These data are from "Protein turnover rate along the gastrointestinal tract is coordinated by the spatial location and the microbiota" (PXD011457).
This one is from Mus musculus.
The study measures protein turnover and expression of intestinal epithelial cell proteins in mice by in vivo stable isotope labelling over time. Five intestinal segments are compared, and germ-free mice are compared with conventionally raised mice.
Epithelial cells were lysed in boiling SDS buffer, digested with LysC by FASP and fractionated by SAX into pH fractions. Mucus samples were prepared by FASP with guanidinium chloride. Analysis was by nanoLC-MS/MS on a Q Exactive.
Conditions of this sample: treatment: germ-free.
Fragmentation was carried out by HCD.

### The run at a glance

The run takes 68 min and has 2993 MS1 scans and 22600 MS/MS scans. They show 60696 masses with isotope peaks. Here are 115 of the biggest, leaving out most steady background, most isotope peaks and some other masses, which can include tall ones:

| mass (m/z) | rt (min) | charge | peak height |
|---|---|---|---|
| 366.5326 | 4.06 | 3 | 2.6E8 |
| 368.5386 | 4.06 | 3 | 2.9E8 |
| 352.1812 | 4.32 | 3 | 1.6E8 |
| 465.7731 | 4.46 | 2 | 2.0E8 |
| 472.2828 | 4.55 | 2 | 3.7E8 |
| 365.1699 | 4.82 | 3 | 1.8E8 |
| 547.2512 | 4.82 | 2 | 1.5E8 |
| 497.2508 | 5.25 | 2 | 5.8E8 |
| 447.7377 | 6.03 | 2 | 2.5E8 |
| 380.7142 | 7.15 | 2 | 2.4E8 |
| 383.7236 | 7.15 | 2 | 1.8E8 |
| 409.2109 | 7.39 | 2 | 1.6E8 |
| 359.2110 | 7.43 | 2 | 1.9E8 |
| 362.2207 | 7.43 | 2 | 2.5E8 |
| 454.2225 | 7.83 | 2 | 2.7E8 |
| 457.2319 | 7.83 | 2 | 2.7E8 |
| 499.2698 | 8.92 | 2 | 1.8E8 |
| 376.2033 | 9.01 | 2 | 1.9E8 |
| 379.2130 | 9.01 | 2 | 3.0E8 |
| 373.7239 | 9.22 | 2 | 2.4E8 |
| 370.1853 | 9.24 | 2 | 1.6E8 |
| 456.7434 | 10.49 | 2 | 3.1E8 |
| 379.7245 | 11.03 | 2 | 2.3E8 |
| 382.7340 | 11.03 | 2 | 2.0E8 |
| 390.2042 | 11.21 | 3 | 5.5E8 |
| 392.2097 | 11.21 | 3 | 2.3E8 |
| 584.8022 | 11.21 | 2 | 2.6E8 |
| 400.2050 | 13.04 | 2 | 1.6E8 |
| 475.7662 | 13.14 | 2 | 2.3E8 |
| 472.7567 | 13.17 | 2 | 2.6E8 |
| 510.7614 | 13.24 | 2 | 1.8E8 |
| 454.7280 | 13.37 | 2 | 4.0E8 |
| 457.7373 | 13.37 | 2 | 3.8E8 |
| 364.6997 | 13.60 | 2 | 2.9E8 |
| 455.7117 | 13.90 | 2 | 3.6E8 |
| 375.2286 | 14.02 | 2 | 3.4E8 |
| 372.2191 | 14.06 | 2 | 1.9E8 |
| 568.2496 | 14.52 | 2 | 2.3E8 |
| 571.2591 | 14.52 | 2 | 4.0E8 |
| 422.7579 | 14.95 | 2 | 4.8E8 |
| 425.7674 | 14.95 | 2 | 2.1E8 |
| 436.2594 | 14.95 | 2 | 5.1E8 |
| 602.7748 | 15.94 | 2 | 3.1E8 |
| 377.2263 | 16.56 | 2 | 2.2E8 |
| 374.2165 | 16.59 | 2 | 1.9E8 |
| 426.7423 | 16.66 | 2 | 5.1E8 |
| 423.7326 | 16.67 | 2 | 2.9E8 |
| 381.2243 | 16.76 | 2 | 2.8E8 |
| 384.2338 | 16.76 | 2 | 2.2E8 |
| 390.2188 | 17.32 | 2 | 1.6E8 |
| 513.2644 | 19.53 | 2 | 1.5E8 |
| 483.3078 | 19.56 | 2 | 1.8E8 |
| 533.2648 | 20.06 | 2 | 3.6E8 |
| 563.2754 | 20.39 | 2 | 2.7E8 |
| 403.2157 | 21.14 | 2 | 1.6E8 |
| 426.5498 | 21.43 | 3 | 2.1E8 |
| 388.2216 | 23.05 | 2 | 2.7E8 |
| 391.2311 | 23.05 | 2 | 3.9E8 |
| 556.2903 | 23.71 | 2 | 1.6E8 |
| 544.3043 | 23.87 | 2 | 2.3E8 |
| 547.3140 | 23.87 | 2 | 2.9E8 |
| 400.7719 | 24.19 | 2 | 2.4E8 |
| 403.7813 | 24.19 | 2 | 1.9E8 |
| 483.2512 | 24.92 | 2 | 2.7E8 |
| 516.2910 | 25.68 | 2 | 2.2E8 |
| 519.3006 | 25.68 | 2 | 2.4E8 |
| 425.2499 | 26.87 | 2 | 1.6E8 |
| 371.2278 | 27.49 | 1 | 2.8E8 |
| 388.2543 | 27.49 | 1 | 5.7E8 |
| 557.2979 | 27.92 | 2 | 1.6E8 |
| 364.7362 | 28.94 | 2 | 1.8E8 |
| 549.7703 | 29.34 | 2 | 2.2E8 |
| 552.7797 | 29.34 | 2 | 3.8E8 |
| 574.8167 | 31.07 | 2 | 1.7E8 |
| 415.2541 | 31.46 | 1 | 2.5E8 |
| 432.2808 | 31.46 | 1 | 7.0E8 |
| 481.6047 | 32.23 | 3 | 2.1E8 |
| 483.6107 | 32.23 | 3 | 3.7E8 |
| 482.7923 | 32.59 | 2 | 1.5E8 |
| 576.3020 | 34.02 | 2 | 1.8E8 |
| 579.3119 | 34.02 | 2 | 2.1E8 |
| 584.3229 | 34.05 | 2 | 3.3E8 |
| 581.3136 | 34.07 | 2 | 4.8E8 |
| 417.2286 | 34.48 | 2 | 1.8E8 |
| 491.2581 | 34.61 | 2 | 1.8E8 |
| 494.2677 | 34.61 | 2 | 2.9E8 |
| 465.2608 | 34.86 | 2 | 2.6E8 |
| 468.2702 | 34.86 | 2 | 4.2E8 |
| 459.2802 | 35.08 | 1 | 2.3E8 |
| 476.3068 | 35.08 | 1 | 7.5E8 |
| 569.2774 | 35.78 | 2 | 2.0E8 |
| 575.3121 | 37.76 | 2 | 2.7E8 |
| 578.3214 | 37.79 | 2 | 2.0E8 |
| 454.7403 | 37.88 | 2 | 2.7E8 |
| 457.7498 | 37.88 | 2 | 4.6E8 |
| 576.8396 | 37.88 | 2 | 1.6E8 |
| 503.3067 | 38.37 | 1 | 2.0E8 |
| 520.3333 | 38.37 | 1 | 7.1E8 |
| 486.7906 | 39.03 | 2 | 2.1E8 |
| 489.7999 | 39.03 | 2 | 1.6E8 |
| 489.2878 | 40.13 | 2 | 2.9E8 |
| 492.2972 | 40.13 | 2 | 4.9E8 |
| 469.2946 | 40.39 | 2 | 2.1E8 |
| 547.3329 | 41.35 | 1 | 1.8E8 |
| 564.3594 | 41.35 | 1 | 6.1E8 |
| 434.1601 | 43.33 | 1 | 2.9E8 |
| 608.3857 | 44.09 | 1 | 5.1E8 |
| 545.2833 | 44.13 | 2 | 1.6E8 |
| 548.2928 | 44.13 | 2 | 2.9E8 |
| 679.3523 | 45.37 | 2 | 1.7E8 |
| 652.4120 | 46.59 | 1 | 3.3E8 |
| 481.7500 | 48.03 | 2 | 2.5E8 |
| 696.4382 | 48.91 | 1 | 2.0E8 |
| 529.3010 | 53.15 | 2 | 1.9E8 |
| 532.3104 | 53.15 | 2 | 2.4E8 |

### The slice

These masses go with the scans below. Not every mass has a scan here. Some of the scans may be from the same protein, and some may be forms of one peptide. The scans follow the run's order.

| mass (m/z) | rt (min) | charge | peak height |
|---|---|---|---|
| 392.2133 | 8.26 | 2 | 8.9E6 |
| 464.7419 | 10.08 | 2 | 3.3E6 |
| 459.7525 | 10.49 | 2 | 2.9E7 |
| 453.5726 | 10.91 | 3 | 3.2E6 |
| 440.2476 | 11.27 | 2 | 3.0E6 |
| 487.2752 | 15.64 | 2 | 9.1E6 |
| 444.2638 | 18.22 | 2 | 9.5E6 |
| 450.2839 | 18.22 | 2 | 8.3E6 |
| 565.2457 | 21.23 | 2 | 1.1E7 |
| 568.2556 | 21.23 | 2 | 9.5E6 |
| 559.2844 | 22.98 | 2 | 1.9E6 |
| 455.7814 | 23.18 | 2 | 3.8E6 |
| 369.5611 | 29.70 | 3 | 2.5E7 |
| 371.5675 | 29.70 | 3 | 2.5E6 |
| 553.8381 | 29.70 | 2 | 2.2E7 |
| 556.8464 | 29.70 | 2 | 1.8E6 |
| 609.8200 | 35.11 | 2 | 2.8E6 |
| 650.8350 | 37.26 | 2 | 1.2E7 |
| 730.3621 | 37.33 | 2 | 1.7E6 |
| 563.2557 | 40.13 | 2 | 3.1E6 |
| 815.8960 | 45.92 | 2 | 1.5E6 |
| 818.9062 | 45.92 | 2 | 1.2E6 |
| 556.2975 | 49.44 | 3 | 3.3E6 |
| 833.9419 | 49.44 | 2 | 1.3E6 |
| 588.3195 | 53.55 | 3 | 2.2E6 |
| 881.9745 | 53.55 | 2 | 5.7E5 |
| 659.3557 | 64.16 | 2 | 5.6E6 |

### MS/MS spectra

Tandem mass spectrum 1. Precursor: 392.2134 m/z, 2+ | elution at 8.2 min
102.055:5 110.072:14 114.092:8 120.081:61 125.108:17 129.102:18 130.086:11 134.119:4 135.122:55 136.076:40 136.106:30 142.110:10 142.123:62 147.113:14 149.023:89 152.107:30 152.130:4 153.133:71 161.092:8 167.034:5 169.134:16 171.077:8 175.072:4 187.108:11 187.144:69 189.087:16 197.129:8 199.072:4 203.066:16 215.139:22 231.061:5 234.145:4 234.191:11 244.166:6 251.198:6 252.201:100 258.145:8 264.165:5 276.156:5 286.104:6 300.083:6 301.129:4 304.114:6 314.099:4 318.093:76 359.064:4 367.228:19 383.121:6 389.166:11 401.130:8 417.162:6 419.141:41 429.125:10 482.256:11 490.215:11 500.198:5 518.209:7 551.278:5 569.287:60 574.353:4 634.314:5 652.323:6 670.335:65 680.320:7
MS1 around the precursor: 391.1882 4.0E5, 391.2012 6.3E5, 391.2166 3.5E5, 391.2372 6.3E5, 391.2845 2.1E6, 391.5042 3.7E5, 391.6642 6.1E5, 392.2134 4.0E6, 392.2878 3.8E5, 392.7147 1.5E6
What each peak is: 153.133 y1, 252.201 y2, 367.228 y3, 482.256 y4, 569.287 y5, 670.335 y6, 215.139 b2, 135.122 y1-H2O, 136.106 y1-NH3, 234.191 y2-H2O, 551.278 y5-H2O, 652.323 y6-H2O, 197.129 b2-H2O, 187.144 a2, 286.104 int TSD-H2O, 300.083 int SDD-H2O, 304.114 int TSD, 318.093 int SDD, 417.162 int SDDV, 419.141 int TSDD
Putative peptide: LTSDDVK[+6.0201]
Match confidence: almost certain
Other possibilities: none found

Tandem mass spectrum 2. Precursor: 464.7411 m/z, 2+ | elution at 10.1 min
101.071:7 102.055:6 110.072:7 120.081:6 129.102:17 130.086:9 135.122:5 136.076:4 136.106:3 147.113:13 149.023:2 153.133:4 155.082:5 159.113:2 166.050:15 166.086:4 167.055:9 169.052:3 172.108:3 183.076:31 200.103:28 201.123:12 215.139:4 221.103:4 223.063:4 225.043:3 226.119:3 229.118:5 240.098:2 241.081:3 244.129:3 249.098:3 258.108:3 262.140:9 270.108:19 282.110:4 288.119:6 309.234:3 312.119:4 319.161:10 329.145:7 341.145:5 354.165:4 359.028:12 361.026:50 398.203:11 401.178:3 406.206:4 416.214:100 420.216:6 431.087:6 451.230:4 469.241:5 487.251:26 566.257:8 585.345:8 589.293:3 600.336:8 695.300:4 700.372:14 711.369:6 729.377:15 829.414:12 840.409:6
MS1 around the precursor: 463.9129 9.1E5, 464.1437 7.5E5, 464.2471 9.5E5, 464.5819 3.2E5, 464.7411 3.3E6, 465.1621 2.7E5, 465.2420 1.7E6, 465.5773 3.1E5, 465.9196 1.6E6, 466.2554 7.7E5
What each peak is: 147.113 y1, 262.140 y2, 319.161 y3, 416.214 y4, 487.251 y5, 244.129 y5(2+), 600.336 y6, 729.377 y7, 200.103 b2, 329.145 b3, 129.102 y1-H2O, 130.086 y1-NH3, 398.203 y4-H2O, 469.241 y5-H2O, 711.369 y7-H2O, 840.409 y8-NH3, 420.216 y8-H2O(2+), 183.076 b2-NH3, 312.119 b3-NH3, 172.108 a2, 155.082 int PG, 226.119 int APG, 240.098 int QE-H2O, 258.108 int QE, 270.108 int PGD, 341.145 int APGD, 101.071 imm(Q), 102.055 imm(E)
Putative peptide: AQEIAPGDK
Match confidence: almost certain
Other possibilities: none found

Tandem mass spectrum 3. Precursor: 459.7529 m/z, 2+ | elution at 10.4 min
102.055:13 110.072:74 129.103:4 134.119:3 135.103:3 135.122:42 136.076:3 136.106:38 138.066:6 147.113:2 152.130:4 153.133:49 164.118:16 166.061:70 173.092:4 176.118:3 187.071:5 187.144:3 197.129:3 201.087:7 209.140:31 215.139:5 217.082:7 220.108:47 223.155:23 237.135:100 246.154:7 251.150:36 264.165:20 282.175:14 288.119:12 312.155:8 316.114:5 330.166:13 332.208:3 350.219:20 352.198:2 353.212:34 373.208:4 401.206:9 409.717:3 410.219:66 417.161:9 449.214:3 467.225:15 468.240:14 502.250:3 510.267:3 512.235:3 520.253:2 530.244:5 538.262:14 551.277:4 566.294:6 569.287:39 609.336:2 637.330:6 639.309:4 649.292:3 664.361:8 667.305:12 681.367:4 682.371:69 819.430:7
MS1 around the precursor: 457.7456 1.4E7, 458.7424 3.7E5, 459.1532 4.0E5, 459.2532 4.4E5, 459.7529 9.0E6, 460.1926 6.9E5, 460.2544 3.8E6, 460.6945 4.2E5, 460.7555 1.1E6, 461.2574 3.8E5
What each peak is: 153.133 y1, 282.175 y2, 353.212 y3, 468.240 y4, 569.287 y5, 682.371 y6, 819.430 y7, 410.219 y7(2+), 237.135 b2, 350.219 b3, 566.294 b5, 637.330 b6, 135.122 y1-H2O, 136.106 y1-NH3, 264.165 y2-H2O, 551.277 y5-H2O, 664.361 y6-H2O, 332.208 b3-H2O, 209.140 a2, 609.336 a6, 173.092 int AE-CO, 187.071 int DA, 187.144 int LT-CO, 197.129 int LT-H2O, 201.087 int AE, 215.139 int LT, 217.082 int TD, 223.155 int HL-CO, 251.150 int HL, 288.119 int TDA, 312.155 int LTD-H2O, 316.114 int DAE, 330.166 int LTD, 352.198 int HLT, 401.206 int LTDA, 417.161 int TDAE, 467.225 int HLTD, 102.055 imm(E), 110.072 imm(H)
Putative peptide: VHLTDAEK[+6.0201]
Match confidence: almost certain
Other possibilities: none found

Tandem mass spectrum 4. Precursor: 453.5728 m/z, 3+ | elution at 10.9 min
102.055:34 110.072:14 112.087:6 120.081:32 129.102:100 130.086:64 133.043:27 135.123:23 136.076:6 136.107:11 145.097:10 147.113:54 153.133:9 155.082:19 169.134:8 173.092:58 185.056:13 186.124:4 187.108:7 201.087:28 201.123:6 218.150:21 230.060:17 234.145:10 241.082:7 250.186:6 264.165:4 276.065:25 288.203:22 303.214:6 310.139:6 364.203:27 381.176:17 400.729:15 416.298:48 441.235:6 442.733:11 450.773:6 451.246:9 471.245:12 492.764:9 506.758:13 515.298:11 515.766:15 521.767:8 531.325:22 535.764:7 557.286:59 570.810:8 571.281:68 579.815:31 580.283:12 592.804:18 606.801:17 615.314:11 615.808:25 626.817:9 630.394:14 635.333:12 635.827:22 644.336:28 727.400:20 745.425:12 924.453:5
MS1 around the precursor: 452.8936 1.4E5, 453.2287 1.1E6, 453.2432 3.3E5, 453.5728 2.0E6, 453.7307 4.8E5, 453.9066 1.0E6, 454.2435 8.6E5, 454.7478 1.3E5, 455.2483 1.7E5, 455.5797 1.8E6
What each peak is: 147.113 y1, 218.150 y2, 450.773 y7(2+), 515.298 y8(2+), 579.815 y9(2+), 644.336 y10(2+), 201.087 b2, 442.733 b7(2+), 506.758 b8(2+), 571.281 b9(2+), 606.801 b10(2+), 129.102 y1-H2O, 130.086 y1-NH3, 201.123 y2-NH3, 570.810 y9-H2O(2+), 635.333 y10-H2O(2+), 635.827 y10-NH3(2+), 173.092 a2, 102.055 imm(E), 112.087 imm(R-NH3)
Putative peptide: AEEERLRQEAK
Match confidence: almost certain
Other possibilities: none found

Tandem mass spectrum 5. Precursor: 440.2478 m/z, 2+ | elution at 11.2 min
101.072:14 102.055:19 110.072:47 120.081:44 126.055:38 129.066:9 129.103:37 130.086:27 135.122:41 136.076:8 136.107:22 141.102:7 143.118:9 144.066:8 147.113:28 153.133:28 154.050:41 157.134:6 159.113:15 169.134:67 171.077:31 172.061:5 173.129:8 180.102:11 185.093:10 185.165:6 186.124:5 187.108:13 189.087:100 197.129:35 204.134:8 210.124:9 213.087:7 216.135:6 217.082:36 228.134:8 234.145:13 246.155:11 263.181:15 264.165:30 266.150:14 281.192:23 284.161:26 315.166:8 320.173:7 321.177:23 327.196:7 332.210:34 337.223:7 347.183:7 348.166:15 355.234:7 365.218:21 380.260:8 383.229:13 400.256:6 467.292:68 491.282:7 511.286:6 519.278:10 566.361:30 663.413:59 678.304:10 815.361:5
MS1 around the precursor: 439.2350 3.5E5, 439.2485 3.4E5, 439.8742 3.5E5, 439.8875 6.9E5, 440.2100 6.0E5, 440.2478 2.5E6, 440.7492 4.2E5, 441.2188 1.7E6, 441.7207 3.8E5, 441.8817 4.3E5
What each peak is: 153.133 y1, 281.192 y2, 380.260 y3, 467.292 y4, 566.361 y5, 663.413 y6, 332.210 y6(2+), 217.082 b2, 135.122 y1-H2O, 136.107 y1-NH3, 263.181 y2-H2O, 264.165 y2-NH3, 189.087 a2, 266.150 int PVS-H2O, 284.161 int PVS, 315.166 int SVQ, 383.229 int PVSV, 511.286 int PVSVQ, 101.072 imm(Q), 102.055 imm(E)
Putative peptide: SEPVSVQK[+6.0201]
Match confidence: almost certain
Other possibilities: none found

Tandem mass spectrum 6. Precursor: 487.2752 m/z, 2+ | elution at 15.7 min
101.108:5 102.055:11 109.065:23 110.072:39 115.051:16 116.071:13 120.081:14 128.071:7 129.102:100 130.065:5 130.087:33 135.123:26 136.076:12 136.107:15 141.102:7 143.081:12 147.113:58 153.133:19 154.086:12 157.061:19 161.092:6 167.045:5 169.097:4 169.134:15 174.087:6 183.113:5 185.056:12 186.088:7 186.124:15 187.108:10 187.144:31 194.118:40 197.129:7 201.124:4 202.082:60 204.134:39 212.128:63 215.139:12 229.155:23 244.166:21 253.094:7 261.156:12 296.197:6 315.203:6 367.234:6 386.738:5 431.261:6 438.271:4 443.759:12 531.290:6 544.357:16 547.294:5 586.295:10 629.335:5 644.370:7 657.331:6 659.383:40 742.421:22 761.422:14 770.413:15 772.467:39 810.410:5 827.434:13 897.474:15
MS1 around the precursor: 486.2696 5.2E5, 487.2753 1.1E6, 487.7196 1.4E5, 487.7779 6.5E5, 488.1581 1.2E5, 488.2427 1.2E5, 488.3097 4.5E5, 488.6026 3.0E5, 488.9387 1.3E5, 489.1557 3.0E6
What each peak is: 147.113 y1, 204.134 y2, 544.357 y5, 659.383 y6, 772.467 y7, 386.738 y7(2+), 443.759 y8(2+), 202.082 b2, 586.295 b5, 657.331 b6, 770.413 b7, 827.434 b8, 129.102 y1-H2O, 130.087 y1-NH3, 186.124 y2-H2O, 187.108 y2-NH3, 185.056 b2-NH3, 810.410 b8-NH3, 174.087 a2, 629.335 a6, 742.421 a7, 101.108 imm(K)
Putative peptide: SNLDRALGK
Match confidence: almost certain
Other possibilities: none found

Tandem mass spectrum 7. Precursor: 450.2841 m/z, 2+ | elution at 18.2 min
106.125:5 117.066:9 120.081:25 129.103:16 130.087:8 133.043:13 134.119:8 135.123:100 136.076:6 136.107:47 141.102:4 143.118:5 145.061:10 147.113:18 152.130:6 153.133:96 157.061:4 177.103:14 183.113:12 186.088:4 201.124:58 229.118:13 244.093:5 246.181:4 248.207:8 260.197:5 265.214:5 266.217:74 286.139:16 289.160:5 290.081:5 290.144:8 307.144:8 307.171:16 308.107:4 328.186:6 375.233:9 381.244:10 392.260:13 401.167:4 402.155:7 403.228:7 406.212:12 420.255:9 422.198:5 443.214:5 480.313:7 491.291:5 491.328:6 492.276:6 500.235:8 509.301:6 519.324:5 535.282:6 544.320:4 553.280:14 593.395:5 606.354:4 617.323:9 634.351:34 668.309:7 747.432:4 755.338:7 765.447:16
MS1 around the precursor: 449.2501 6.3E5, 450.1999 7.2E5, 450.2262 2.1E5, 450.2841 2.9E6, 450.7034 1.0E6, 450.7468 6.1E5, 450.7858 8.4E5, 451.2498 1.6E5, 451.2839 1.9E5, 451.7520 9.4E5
What each peak is: 153.133 y1, 266.217 y2, 381.244 y3, 480.313 y4, 593.395 y5, 765.447 y7, 307.171 b3, 420.255 b4, 519.324 b5, 634.351 b6, 747.432 b7, 135.123 y1-H2O, 136.107 y1-NH3, 248.207 y2-H2O, 289.160 b3-H2O, 290.144 b3-NH3, 403.228 b4-NH3, 617.323 b6-NH3, 392.260 a4, 491.328 a5, 606.354 a6, 286.139 int GDI, 328.186 int DIV, 443.214 int DIVD
Putative peptide: K[+6.0201]GDIVDIK[+6.0201]
Match confidence: almost certain
Other possibilities: none found

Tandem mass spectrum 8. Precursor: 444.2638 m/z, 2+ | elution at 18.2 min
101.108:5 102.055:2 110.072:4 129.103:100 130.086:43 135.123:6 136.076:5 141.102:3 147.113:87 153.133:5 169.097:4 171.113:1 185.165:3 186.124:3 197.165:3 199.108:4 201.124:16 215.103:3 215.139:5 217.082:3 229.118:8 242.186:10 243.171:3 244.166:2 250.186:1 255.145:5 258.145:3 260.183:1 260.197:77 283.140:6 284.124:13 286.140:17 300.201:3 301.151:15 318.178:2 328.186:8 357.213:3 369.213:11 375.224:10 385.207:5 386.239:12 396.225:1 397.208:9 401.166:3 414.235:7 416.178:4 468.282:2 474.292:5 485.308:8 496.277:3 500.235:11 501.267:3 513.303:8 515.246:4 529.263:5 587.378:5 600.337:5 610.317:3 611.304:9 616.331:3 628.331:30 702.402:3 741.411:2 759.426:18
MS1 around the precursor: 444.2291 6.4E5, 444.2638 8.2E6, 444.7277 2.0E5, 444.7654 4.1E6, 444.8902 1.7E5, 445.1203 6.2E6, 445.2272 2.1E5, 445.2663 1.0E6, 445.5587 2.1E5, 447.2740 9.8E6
What each peak is: 147.113 y1, 260.197 y2, 375.224 y3, 474.292 y4, 587.378 y5, 702.402 y6, 759.426 y7, 186.124 b2, 301.151 b3, 414.235 b4, 513.303 b5, 628.331 b6, 741.411 b7, 129.103 y1-H2O, 130.086 y1-NH3, 242.186 y2-H2O, 243.171 y2-NH3, 357.213 y3-H2O, 169.097 b2-NH3, 283.140 b3-H2O, 284.124 b3-NH3, 396.225 b4-H2O, 397.208 b4-NH3, 199.108 b4-NH3(2+), 496.277 b5-NH3, 610.317 b6-H2O, 611.304 b6-NH3, 101.108 a1, 386.239 a4, 485.308 a5, 600.337 a6, 201.124 int DI-CO, 215.103 int VD, 229.118 int DI, 286.140 int GDI, 328.186 int DIV, 385.207 int GDIV
Putative peptide: KGDIVDIK
Match confidence: almost certain
Other possibilities: none found

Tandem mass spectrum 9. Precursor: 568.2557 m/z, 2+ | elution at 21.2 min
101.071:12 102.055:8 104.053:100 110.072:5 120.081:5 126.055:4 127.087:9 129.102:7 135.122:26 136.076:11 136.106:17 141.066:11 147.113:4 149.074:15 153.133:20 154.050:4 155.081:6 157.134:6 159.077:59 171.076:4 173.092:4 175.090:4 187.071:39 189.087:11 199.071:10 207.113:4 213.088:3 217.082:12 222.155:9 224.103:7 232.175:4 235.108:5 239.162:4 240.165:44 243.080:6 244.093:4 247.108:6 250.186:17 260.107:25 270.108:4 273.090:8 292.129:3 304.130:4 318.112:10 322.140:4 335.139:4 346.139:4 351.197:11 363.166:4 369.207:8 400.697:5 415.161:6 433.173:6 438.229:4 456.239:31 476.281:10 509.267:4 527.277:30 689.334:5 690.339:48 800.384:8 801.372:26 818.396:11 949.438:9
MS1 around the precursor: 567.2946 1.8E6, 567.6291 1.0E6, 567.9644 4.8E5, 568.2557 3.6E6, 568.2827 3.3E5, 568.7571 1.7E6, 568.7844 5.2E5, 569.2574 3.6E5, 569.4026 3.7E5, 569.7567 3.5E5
What each peak is: 153.133 y1, 240.165 y2, 369.207 y3, 456.239 y4, 527.277 y5, 690.339 y6, 818.396 y7, 949.438 y8, 187.071 b2, 318.112 b3, 135.122 y1-H2O, 136.106 y1-NH3, 222.155 y2-H2O, 351.197 y3-H2O, 438.229 y4-H2O, 509.267 y5-H2O, 800.384 y7-H2O, 801.372 y7-NH3, 400.697 y7-H2O(2+), 159.077 a2, 189.087 int SE-CO, 199.071 int SE-H2O, 207.113 int YA-CO, 217.082 int SE, 235.108 int YA, 260.107 int MQ, 292.129 int QY, 304.130 int YAS-H2O, 322.140 int YAS, 363.166 int QYA, 101.071 imm(Q), 102.055 imm(E), 104.053 imm(M), 136.076 imm(Y)
Putative peptide: DAMQYASESK[+6.0201]
Match confidence: almost certain
Other possibilities: none found

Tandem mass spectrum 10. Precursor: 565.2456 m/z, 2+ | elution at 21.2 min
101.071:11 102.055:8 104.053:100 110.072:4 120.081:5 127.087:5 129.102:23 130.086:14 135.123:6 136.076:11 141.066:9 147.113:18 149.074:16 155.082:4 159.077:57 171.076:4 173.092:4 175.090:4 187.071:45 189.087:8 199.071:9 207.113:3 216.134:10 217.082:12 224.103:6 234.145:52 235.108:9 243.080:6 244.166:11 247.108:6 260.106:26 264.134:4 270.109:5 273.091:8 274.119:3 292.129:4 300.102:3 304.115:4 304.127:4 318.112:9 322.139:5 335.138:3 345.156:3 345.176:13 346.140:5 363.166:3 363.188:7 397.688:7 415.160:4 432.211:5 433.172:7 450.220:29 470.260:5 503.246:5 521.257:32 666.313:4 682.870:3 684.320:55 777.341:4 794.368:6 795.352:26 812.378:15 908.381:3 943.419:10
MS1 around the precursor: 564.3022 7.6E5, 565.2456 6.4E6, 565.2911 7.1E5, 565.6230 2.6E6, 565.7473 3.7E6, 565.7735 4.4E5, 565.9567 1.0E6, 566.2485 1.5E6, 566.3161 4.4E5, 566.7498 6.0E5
Compared with scan 9, this peptide measures about 6.02 Da lighter. The peaks in common include scan 9's b2 and b3. Shifted by that mass: scan 9's y1 to 147.113, y2 to 234.145, y3 to 363.188, y4 to 450.220, y5 to 521.257.
What each peak is: 147.113 y1, 234.145 y2, 363.188 y3, 450.220 y4, 521.257 y5, 684.320 y6, 812.378 y7, 943.419 y8, 187.071 b2, 318.112 b3, 129.102 y1-H2O, 130.086 y1-NH3, 216.134 y2-H2O, 345.176 y3-H2O, 432.211 y4-H2O, 503.246 y5-H2O, 666.313 y6-H2O, 794.368 y7-H2O, 795.352 y7-NH3, 397.688 y7-H2O(2+), 300.102 b3-H2O, 159.077 a2, 189.087 int SE-CO, 199.071 int SE-H2O, 207.113 int YA-CO, 217.082 int SE, 235.108 int YA, 260.106 int MQ, 264.134 int QY-CO, 292.129 int QY, 304.115 int SES, 304.127 int YAS-H2O, 322.139 int YAS, 363.166 int QYA, 101.071 imm(Q), 102.055 imm(E), 104.053 imm(M), 136.076 imm(Y)
Putative peptide: DAMQYASESK
Match confidence: almost certain
Other possibilities: none found

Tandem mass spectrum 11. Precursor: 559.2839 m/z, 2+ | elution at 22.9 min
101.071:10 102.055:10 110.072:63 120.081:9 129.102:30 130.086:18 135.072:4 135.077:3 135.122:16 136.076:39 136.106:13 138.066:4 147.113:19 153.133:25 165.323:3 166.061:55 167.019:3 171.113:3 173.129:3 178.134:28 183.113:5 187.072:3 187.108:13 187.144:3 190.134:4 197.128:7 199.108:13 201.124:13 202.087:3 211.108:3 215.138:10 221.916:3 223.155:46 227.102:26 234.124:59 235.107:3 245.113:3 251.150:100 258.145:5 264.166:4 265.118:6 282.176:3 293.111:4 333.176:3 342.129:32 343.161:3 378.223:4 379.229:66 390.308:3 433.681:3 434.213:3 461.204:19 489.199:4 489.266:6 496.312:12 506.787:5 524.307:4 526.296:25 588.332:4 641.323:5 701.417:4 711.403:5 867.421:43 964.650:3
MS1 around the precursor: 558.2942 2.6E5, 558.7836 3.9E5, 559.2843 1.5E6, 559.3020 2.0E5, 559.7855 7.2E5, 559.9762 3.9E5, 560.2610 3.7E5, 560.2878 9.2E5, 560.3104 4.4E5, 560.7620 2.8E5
What each peak is: 153.133 y1, 282.176 y2, 379.229 y3, 526.296 y4, 641.323 y5, 867.421 y7, 434.213 y7(2+), 251.150 b2, 135.122 y1-H2O, 136.106 y1-NH3, 264.166 y2-H2O, 223.155 a2, 199.108 int PE-CO, 227.102 int PE, 342.129 int PED, 489.199 int PEDF, 102.055 imm(E), 110.072 imm(H), 120.081 imm(F)
Putative peptide: LHPEDFPEK[+6.0201]
Match confidence: almost certain
Other possibilities: none found

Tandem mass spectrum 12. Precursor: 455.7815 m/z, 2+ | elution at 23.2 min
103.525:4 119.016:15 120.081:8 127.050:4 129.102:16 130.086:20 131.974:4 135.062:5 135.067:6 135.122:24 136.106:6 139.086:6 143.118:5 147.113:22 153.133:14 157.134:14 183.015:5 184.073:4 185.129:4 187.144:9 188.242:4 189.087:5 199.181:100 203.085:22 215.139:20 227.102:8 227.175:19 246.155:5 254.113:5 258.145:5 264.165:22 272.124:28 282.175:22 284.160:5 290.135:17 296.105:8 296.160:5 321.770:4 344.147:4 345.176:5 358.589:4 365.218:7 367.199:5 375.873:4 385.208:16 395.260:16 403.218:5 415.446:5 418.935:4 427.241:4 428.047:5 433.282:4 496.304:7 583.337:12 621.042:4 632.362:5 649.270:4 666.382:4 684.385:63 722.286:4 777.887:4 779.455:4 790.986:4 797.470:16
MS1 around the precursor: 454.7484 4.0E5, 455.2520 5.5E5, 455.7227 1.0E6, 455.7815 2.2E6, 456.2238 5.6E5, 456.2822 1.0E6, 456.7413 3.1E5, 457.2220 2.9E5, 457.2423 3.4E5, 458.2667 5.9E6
What each peak is: 153.133 y1, 282.175 y2, 395.260 y3, 496.304 y4, 583.337 y5, 684.385 y6, 797.470 y7, 227.175 b2, 135.122 y1-H2O, 136.106 y1-NH3, 264.165 y2-H2O, 666.382 y6-H2O, 779.455 y7-H2O, 199.181 a2, 187.144 int IT-CO, 189.087 int TS, 215.139 int IT, 272.124 int TST-H2O, 290.135 int TST, 403.218 int ITST
Putative peptide: IITSTLEK[+6.0201]
Match confidence: almost certain
Other possibilities: none found

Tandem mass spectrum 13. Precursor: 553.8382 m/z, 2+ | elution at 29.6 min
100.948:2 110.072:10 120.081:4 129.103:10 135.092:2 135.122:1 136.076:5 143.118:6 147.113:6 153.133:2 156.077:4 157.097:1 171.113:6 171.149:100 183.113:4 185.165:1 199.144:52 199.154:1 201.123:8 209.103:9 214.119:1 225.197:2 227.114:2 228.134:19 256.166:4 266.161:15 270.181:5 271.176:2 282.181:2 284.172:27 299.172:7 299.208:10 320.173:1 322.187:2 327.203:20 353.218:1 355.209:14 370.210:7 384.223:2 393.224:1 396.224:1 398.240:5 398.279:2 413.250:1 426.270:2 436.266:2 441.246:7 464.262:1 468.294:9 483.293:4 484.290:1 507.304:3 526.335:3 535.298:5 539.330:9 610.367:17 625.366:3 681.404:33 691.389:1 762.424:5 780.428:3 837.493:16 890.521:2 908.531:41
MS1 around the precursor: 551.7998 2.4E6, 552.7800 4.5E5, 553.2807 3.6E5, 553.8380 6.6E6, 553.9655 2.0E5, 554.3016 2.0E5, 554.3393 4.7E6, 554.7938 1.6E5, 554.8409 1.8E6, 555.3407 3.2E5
What each peak is: 147.113 y1, 284.172 y2, 355.209 y3, 468.294 y4, 539.330 y5, 610.367 y6, 681.404 y7, 837.493 y9, 908.531 y10, 199.144 b2, 270.181 b3, 327.203 b4, 426.270 b5, 129.103 y1-H2O, 266.161 y2-H2O, 171.149 a2, 299.208 a4, 398.279 a5, 143.118 int VA-CO, 157.097 int GV, 171.113 int VA, 209.103 int AH, 214.119 int AAA, 228.134 int VAG, 256.166 int AAL, 299.172 int AGVA, 322.187 int LAH, 393.224 int ALAH, 110.072 imm(H)
Putative peptide: VVAGVAAALAHK
Match confidence: almost certain
Other possibilities: none found

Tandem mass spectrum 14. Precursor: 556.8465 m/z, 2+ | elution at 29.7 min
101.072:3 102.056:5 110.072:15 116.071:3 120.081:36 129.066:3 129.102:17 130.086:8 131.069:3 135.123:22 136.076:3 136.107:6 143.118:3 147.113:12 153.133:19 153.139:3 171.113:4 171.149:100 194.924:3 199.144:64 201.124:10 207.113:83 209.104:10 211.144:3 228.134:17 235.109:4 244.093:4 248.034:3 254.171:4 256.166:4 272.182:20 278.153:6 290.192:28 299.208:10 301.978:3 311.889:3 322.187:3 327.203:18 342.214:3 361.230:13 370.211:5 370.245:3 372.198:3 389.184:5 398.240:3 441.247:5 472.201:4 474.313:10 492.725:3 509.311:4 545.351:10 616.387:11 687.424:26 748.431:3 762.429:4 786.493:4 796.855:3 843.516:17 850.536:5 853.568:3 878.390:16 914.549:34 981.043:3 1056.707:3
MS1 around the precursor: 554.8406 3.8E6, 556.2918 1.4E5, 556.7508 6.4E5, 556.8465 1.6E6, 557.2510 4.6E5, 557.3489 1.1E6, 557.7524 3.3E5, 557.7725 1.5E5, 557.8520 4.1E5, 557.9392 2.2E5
Against scan 13, the neutral mass is about 6.02 Da heavier. The peaks in common include that scan's b2 and b4. Moved by the same mass: scan 13's y1 to 153.133, y2 to 290.192, y3 to 361.230, y4 to 474.313, y5 to 545.351.
What each peak is: 153.133 y1, 290.192 y2, 361.230 y3, 474.313 y4, 545.351 y5, 616.387 y6, 687.424 y7, 786.493 y8, 843.516 y9, 914.549 y10, 199.144 b2, 327.203 b4, 135.123 y1-H2O, 136.107 y1-NH3, 272.182 y2-H2O, 171.149 a2, 299.208 a4, 101.072 int AG-CO, 129.066 int AG, 143.118 int VA-CO, 171.113 int VA, 209.104 int AH, 228.134 int VAG, 256.166 int AAL, 322.187 int LAH, 110.072 imm(H)
Putative peptide: VVAGVAAALAHK[+6.0201]
Match confidence: almost certain
Other possibilities: none found

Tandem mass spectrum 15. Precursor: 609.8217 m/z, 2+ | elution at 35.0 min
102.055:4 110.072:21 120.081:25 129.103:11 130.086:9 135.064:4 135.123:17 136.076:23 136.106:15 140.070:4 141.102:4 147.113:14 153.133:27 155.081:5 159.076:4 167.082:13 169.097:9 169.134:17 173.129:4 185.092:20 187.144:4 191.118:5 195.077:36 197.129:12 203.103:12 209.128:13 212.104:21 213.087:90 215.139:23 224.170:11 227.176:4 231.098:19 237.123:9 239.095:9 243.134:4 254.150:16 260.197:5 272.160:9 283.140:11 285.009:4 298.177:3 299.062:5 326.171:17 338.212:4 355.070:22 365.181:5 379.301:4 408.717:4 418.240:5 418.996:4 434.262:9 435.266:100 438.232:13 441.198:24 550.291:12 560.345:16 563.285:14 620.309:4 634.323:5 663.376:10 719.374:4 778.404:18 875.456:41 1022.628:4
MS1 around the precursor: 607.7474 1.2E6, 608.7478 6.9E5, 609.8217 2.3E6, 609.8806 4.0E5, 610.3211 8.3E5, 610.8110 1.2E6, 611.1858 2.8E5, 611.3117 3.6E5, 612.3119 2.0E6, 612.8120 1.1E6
What each peak is: 153.133 y1, 224.170 y2, 338.212 y3, 435.266 y4, 550.291 y5, 663.376 y6, 778.404 y7, 875.456 y8, 438.232 y8(2+), 231.098 b2, 135.123 y1-H2O, 136.106 y1-NH3, 418.240 y4-NH3, 213.087 b2-H2O, 326.171 b3-H2O, 102.055 a1, 203.103 a2, 187.144 int TI-CO, 197.129 int TI-H2O, 212.104 int PN, 215.139 int TI, 283.140 int PNA, 441.198 int PDID
Putative peptide: ETIPDIDPNAK[+6.0201]
Match confidence: almost certain
Other possibilities: none found

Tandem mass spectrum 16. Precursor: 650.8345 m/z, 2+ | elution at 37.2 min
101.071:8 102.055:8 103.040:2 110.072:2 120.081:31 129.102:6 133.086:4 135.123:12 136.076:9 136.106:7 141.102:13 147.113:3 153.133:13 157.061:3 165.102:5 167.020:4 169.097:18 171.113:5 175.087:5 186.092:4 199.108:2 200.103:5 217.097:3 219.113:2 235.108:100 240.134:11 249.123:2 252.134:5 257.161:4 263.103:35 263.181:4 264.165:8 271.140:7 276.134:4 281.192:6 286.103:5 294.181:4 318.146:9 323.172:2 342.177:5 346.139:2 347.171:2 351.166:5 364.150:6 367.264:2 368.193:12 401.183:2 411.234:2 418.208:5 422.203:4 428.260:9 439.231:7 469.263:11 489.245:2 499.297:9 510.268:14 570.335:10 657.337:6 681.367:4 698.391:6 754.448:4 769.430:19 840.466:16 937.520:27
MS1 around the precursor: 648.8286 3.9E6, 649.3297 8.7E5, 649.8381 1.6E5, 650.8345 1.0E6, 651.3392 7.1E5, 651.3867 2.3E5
What each peak is: 153.133 y1, 281.192 y2, 428.260 y3, 499.297 y4, 570.335 y5, 698.391 y6, 769.430 y7, 840.466 y8, 937.520 y9, 469.263 y9(2+), 263.103 b2, 364.150 b3, 135.123 y1-H2O, 136.106 y1-NH3, 263.181 y2-H2O, 264.165 y2-NH3, 411.234 y3-NH3, 681.367 y6-NH3, 346.139 b3-H2O, 235.108 a2, 141.102 int PA-CO, 169.097 int PA, 171.113 int TP-CO, 199.108 int TP, 200.103 int AQ, 219.113 int AF, 240.134 int PAA, 249.123 int FT, 271.140 int AAQ, 276.134 int FQ, 342.177 int AAQA, 347.171 int AFQ, 368.193 int PAAQ, 418.208 int QAAF, 439.231 int PAAQA, 510.268 int PAAQAA, 101.071 imm(Q), 120.081 imm(F)
Putative peptide: DFTPAAQAAFQK[+6.0201]
Match confidence: almost certain
Other possibilities: none found

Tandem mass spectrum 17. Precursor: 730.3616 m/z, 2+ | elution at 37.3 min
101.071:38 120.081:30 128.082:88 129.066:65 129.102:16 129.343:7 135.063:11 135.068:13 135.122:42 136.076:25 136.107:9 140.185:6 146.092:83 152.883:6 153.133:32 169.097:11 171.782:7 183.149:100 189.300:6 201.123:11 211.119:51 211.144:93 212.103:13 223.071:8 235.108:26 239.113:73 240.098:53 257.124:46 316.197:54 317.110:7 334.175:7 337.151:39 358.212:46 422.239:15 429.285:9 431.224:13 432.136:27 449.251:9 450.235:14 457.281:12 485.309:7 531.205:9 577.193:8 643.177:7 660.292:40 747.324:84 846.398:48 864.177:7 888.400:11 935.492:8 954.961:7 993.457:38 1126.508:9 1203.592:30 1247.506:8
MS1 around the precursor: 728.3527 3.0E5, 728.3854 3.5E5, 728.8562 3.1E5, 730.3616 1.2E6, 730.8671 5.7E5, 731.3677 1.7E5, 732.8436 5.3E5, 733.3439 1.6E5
What each peak is: 153.133 y1, 316.197 y2, 431.224 y3, 660.292 y6, 747.324 y7, 846.398 y8, 993.457 y9, 1203.592 y11, 257.124 b2, 135.122 y1-H2O, 136.107 y1-NH3, 239.113 b2-H2O, 240.098 b2-NH3, 337.151 b3-NH3, 449.251 b4-H2O, 450.235 b4-NH3, 1126.508 b11-H2O, 101.071 a1, 183.149 int PL-CO, 211.144 int PL, 317.110 int SGGD, 334.175 int FVS, 358.212 int PLF, 457.281 int PLFV, 120.081 imm(F), 136.076 imm(Y)
Putative peptide: QQPLFVSGGDDYK[+6.0201]
Match confidence: almost certain
Other possibilities: none found

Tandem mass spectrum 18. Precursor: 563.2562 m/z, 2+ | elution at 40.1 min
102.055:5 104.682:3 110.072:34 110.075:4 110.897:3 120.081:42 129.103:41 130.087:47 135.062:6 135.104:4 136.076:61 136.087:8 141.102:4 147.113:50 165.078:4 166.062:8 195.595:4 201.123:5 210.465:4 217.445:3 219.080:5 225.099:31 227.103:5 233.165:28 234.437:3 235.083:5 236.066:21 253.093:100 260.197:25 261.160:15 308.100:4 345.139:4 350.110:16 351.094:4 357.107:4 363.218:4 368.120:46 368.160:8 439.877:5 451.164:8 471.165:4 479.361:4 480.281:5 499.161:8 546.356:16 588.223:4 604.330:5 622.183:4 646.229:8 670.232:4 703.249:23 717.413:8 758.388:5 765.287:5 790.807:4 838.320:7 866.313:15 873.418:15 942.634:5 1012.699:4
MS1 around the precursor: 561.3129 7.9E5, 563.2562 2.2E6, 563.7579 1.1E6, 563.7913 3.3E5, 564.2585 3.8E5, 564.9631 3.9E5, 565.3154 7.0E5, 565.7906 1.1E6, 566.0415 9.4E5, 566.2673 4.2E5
What each peak is: 147.113 y1, 260.197 y2, 480.281 y4, 758.388 y6, 873.418 y7, 253.093 b2, 368.120 b3, 499.161 b4, 646.229 b5, 703.249 b6, 866.313 b7, 129.103 y1-H2O, 130.087 y1-NH3, 235.083 b2-H2O, 350.110 b3-H2O, 225.099 a2, 471.165 a4, 838.320 a7, 368.160 int FGY, 451.164 int DMFG, 110.072 imm(H), 120.081 imm(F), 136.076 imm(Y)
Putative peptide: DHDMFGYIK
Match confidence: almost certain
Other possibilities: none found

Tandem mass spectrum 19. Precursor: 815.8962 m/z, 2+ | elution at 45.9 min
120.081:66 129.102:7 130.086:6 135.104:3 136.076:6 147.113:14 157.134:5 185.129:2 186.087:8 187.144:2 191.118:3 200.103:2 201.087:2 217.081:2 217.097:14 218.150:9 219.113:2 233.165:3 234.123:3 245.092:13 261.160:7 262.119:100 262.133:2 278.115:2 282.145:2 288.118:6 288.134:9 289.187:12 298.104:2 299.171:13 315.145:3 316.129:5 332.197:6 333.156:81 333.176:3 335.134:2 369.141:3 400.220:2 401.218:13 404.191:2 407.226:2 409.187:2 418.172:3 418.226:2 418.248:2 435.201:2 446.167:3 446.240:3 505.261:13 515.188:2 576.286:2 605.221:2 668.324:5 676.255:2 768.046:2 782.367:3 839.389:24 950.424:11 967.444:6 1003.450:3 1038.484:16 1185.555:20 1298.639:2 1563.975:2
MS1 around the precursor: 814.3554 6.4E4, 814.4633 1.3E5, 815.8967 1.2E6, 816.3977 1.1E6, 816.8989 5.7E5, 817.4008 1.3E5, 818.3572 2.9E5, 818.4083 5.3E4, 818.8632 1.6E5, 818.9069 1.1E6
What each peak is: 147.113 y1, 218.150 y2, 289.187 y3, 418.226 y4, 505.261 y5, 668.324 y6, 782.367 y7, 839.389 y8, 967.444 y9, 1038.484 y10, 1185.555 y11, 1298.639 y12, 262.119 b2, 333.156 b3, 446.240 b4, 129.102 y1-H2O, 130.086 y1-NH3, 400.220 y4-H2O, 950.424 y9-NH3, 245.092 b2-NH3, 315.145 b3-H2O, 316.129 b3-NH3, 576.286 b5-NH3, 234.123 a2, 418.248 a4, 157.134 int AL-CO, 185.129 int AL, 186.087 int NA, 191.118 int FA-CO, 200.103 int AQ, 201.087 int EA, 217.081 int SE, 219.113 int FA, 233.165 int LF-CO, 261.160 int LF, 278.115 int NY, 288.118 int SEA, 299.171 int NAL, 332.197 int ALF, 335.134 int GNY, 404.191 int FAQG, 120.081 imm(F), 136.076 imm(Y)
Putative peptide: FNALFAQGNYSEAAK
Match confidence: almost certain
Other possibilities: none found

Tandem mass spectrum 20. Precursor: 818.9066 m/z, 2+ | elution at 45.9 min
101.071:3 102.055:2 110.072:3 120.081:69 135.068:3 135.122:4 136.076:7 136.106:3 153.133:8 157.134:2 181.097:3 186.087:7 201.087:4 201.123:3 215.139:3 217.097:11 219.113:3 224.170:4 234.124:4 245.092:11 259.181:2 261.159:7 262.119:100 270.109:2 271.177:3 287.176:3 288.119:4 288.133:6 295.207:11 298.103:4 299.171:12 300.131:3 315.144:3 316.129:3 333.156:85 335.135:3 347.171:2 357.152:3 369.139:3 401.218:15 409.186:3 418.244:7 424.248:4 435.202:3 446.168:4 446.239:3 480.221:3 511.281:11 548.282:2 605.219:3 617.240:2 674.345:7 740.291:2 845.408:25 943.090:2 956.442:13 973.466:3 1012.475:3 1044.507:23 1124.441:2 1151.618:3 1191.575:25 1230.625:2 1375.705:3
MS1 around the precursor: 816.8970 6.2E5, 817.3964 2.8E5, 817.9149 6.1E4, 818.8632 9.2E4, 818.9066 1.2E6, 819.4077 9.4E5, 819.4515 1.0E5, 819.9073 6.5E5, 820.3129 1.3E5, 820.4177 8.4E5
Relative to scan 19, this peptide measures about 6.02 Da heavier. Recurring here: that scan's b2, b3 and b4. Moved by the same mass: scan 19's y1 to 153.133, y2 to 224.170, y3 to 295.207, y4 to 424.248, y5 to 511.281.
What each peak is: 153.133 y1, 224.170 y2, 295.207 y3, 424.248 y4, 511.281 y5, 674.345 y6, 845.408 y8, 973.466 y9, 1044.507 y10, 1191.575 y11, 1375.705 y13, 262.119 b2, 333.156 b3, 446.239 b4, 135.122 y1-H2O, 136.106 y1-NH3, 956.442 y9-NH3, 245.092 b2-NH3, 315.144 b3-H2O, 316.129 b3-NH3, 234.124 a2, 418.244 a4, 186.087 int NA, 201.087 int EA, 219.113 int FA, 261.159 int LF, 270.109 int SEA-H2O, 288.119 int SEA, 299.171 int NAL, 300.131 int QGN, 335.135 int GNY, 347.171 int FAQ, 101.071 imm(Q), 102.055 imm(E), 120.081 imm(F), 136.076 imm(Y)
Putative peptide: FNALFAQGNYSEAAK[+6.0201]
Match confidence: almost certain
Other possibilities: none found

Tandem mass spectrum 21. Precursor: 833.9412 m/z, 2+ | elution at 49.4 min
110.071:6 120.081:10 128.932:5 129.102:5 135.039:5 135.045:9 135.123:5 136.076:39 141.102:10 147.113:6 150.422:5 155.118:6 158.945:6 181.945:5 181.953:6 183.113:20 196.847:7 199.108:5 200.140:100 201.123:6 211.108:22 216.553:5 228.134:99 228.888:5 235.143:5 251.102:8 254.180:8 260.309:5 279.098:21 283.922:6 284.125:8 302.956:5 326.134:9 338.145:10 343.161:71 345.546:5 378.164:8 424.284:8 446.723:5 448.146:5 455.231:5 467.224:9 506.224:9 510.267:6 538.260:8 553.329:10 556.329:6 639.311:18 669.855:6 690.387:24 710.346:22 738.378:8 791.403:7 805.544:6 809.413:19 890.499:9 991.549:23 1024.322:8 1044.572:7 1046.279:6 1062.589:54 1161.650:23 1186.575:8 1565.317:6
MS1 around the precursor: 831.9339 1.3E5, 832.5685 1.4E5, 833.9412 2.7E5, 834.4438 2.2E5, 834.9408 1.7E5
What each peak is: 254.180 y2, 424.284 y4, 553.329 y5, 690.387 y6, 890.499 y8, 991.549 y9, 1062.589 y10, 1161.650 y11, 228.134 b2, 343.161 b3, 506.224 b4, 135.123 y1-H2O, 1044.572 y10-H2O, 211.108 b2-NH3, 326.134 b3-NH3, 200.140 a2, 183.113 int SI-H2O, 201.123 int SI, 251.102 int DY-CO, 279.098 int DY, 338.145 int HEA, 378.164 int DYV, 467.224 int SIHE, 110.071 imm(H), 136.076 imm(Y)
Putative peptide: NLDYVATSIHEAVTK[+6.0201]
Match confidence: almost certain
Other possibilities: none found

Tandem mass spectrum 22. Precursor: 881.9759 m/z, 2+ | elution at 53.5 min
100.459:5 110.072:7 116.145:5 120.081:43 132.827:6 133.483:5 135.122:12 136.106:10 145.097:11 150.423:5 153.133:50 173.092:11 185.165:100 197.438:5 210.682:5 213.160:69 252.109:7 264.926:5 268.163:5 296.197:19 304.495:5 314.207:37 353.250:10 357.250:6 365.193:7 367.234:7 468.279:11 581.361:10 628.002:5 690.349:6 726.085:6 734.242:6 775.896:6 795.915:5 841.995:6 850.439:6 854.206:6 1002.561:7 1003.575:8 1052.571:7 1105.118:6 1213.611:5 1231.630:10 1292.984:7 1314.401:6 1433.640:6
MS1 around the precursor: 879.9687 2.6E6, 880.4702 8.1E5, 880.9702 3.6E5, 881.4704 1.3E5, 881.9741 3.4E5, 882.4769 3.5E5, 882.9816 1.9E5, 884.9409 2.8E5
What each peak is: 153.133 y1, 353.250 y3, 468.279 y4, 581.361 y5, 1002.561 y9, 1231.630 y11, 775.896 y14(2+), 213.160 b2, 314.207 b3, 135.122 y1-H2O, 136.106 y1-NH3, 1213.611 y11-H2O, 296.197 b3-H2O, 367.234 b4-H2O, 185.165 a2, 145.097 int TA-CO, 173.092 int TA, 252.109 int NH, 365.193 int LNH, 110.072 imm(H), 120.081 imm(F)
Putative peptide: VITAFNDGLNHLDSLK[+6.0201]
Match confidence: almost certain
Other possibilities: none found

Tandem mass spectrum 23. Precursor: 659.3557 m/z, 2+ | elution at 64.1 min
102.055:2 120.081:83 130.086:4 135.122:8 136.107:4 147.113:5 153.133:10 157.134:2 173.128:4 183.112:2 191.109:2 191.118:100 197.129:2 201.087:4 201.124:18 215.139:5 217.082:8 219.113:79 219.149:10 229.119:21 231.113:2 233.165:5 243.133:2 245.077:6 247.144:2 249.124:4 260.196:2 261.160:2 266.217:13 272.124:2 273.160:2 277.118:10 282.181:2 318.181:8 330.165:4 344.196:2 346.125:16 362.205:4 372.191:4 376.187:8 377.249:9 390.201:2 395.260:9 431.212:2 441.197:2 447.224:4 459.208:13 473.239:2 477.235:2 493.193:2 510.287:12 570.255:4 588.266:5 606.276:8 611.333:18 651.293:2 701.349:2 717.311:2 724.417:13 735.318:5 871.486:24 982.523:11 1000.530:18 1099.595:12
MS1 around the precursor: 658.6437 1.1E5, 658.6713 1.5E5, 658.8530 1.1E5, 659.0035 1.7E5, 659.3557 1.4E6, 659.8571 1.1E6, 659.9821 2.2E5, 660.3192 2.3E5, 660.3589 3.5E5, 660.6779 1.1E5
What each peak is: 153.133 y1, 266.217 y2, 395.260 y3, 510.287 y4, 611.333 y5, 724.417 y6, 871.486 y7, 1000.530 y8, 1099.595 y9, 219.113 b2, 318.181 b3, 447.224 b4, 135.122 y1-H2O, 136.107 y1-NH3, 377.249 y3-H2O, 982.523 y8-H2O, 191.118 a2, 197.129 int LT-H2O, 201.124 int VE-CO, 215.139 int LT, 217.082 int TD, 219.149 int FV-CO, 229.119 int VE, 233.165 int FL-CO, 243.133 int EI, 245.077 int DE, 247.144 int FV, 249.124 int EF-CO, 261.160 int FL, 277.118 int EF, 330.165 int LTD, 344.196 int FLT-H2O, 346.125 int TDE, 362.205 int FLT, 372.191 int EFL-H2O, 376.187 int FVE, 390.201 int EFL, 459.208 int LTDE, 477.235 int FLTD, 102.055 imm(E), 120.081 imm(F)
Putative peptide: AFVEFLTDEIK[+6.0201]
Match confidence: almost certain
Other possibilities: none found

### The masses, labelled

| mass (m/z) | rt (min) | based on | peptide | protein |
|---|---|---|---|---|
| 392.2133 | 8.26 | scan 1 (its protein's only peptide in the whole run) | LTSDDVK[+6.0201] | Rps13 (rests on one peptide) |
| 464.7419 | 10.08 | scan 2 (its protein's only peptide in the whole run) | AQEIAPGDK | Ppid (rests on one peptide) |
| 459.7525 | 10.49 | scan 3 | VHLTDAEK[+6.0201] | Hbb-b1 (or a close relative) |
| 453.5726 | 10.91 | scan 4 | AEEERLRQEAK | Eif3a |
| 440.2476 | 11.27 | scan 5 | SEPVSVQK[+6.0201] | Pdlim5 |
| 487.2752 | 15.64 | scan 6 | SNLDRALGK | Idh2 |
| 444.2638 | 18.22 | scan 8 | KGDIVDIK | Rpl21 |
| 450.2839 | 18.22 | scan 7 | K[+6.0201]GDIVDIK[+6.0201] | Rpl21 |
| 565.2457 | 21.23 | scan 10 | DAMQYASESK | Cltc |
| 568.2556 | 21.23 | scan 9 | DAMQYASESK[+6.0201] | Cltc |
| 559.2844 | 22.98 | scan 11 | LHPEDFPEK[+6.0201] | Ndufc2 |
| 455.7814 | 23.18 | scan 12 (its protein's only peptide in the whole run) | IITSTLEK[+6.0201] | Ehhadh (rests on one peptide) |
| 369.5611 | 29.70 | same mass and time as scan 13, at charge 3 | VVAGVAAALAHK | a variant or close relative of Hbb-b1 |
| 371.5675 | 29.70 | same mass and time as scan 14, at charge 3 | VVAGVAAALAHK[+6.0201] | a variant or close relative of Hbb-b1 |
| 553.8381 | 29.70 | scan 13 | VVAGVAAALAHK | a variant or close relative of Hbb-b1 |
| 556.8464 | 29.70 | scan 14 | VVAGVAAALAHK[+6.0201] | a variant or close relative of Hbb-b1 |
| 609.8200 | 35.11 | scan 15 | ETIPDIDPNAK[+6.0201] | Copa |
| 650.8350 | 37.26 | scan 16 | DFTPAAQAAFQK[+6.0201] | Hbb-b1 (or a close relative) |
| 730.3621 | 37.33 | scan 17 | QQPLFVSGGDDYK[+6.0201] | Copa |
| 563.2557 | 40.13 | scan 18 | DHDMFGYIK | Ndufc2 |
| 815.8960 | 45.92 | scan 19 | FNALFAQGNYSEAAK | Cltc |
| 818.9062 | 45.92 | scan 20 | FNALFAQGNYSEAAK[+6.0201] | Cltc |
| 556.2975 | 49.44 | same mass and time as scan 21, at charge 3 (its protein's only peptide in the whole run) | NLDYVATSIHEAVTK[+6.0201] | Got1 (rests on one peptide) |
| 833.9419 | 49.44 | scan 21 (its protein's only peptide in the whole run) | NLDYVATSIHEAVTK[+6.0201] | Got1 (rests on one peptide) |
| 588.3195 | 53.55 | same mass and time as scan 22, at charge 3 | VITAFNDGLNHLDSLK[+6.0201] | Hbb-b1 (or a close relative) |
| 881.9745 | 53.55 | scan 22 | VITAFNDGLNHLDSLK[+6.0201] | Hbb-b1 (or a close relative) |
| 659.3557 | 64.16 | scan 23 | AFVEFLTDEIK[+6.0201] | C1qbp |

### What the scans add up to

- Scans 3, 13, 14, 16 and 22: 4 peptides of Hemoglobin subunit beta-1 (Hbb-b1, P02088) or of its close relatives.
- Scans 9, 10, 19 and 20: 2 peptides of Clathrin heavy chain 1 (Cltc, Q68FD5). These scans cover residues 368-382 and 1536-1545 of its 1675 residues.
- Scans 11 and 18: 2 peptides of NADH dehydrogenase [ubiquinone] 1 subunit C2 (Ndufc2, Q9CQ54). These scans cover residues 87-104 of its 120 residues.
- Scans 15 and 17: 2 peptides of Coatomer subunit alpha (Copa, Q8CIE6). These scans cover residues 62-74 and 783-793 of its 1224 residues.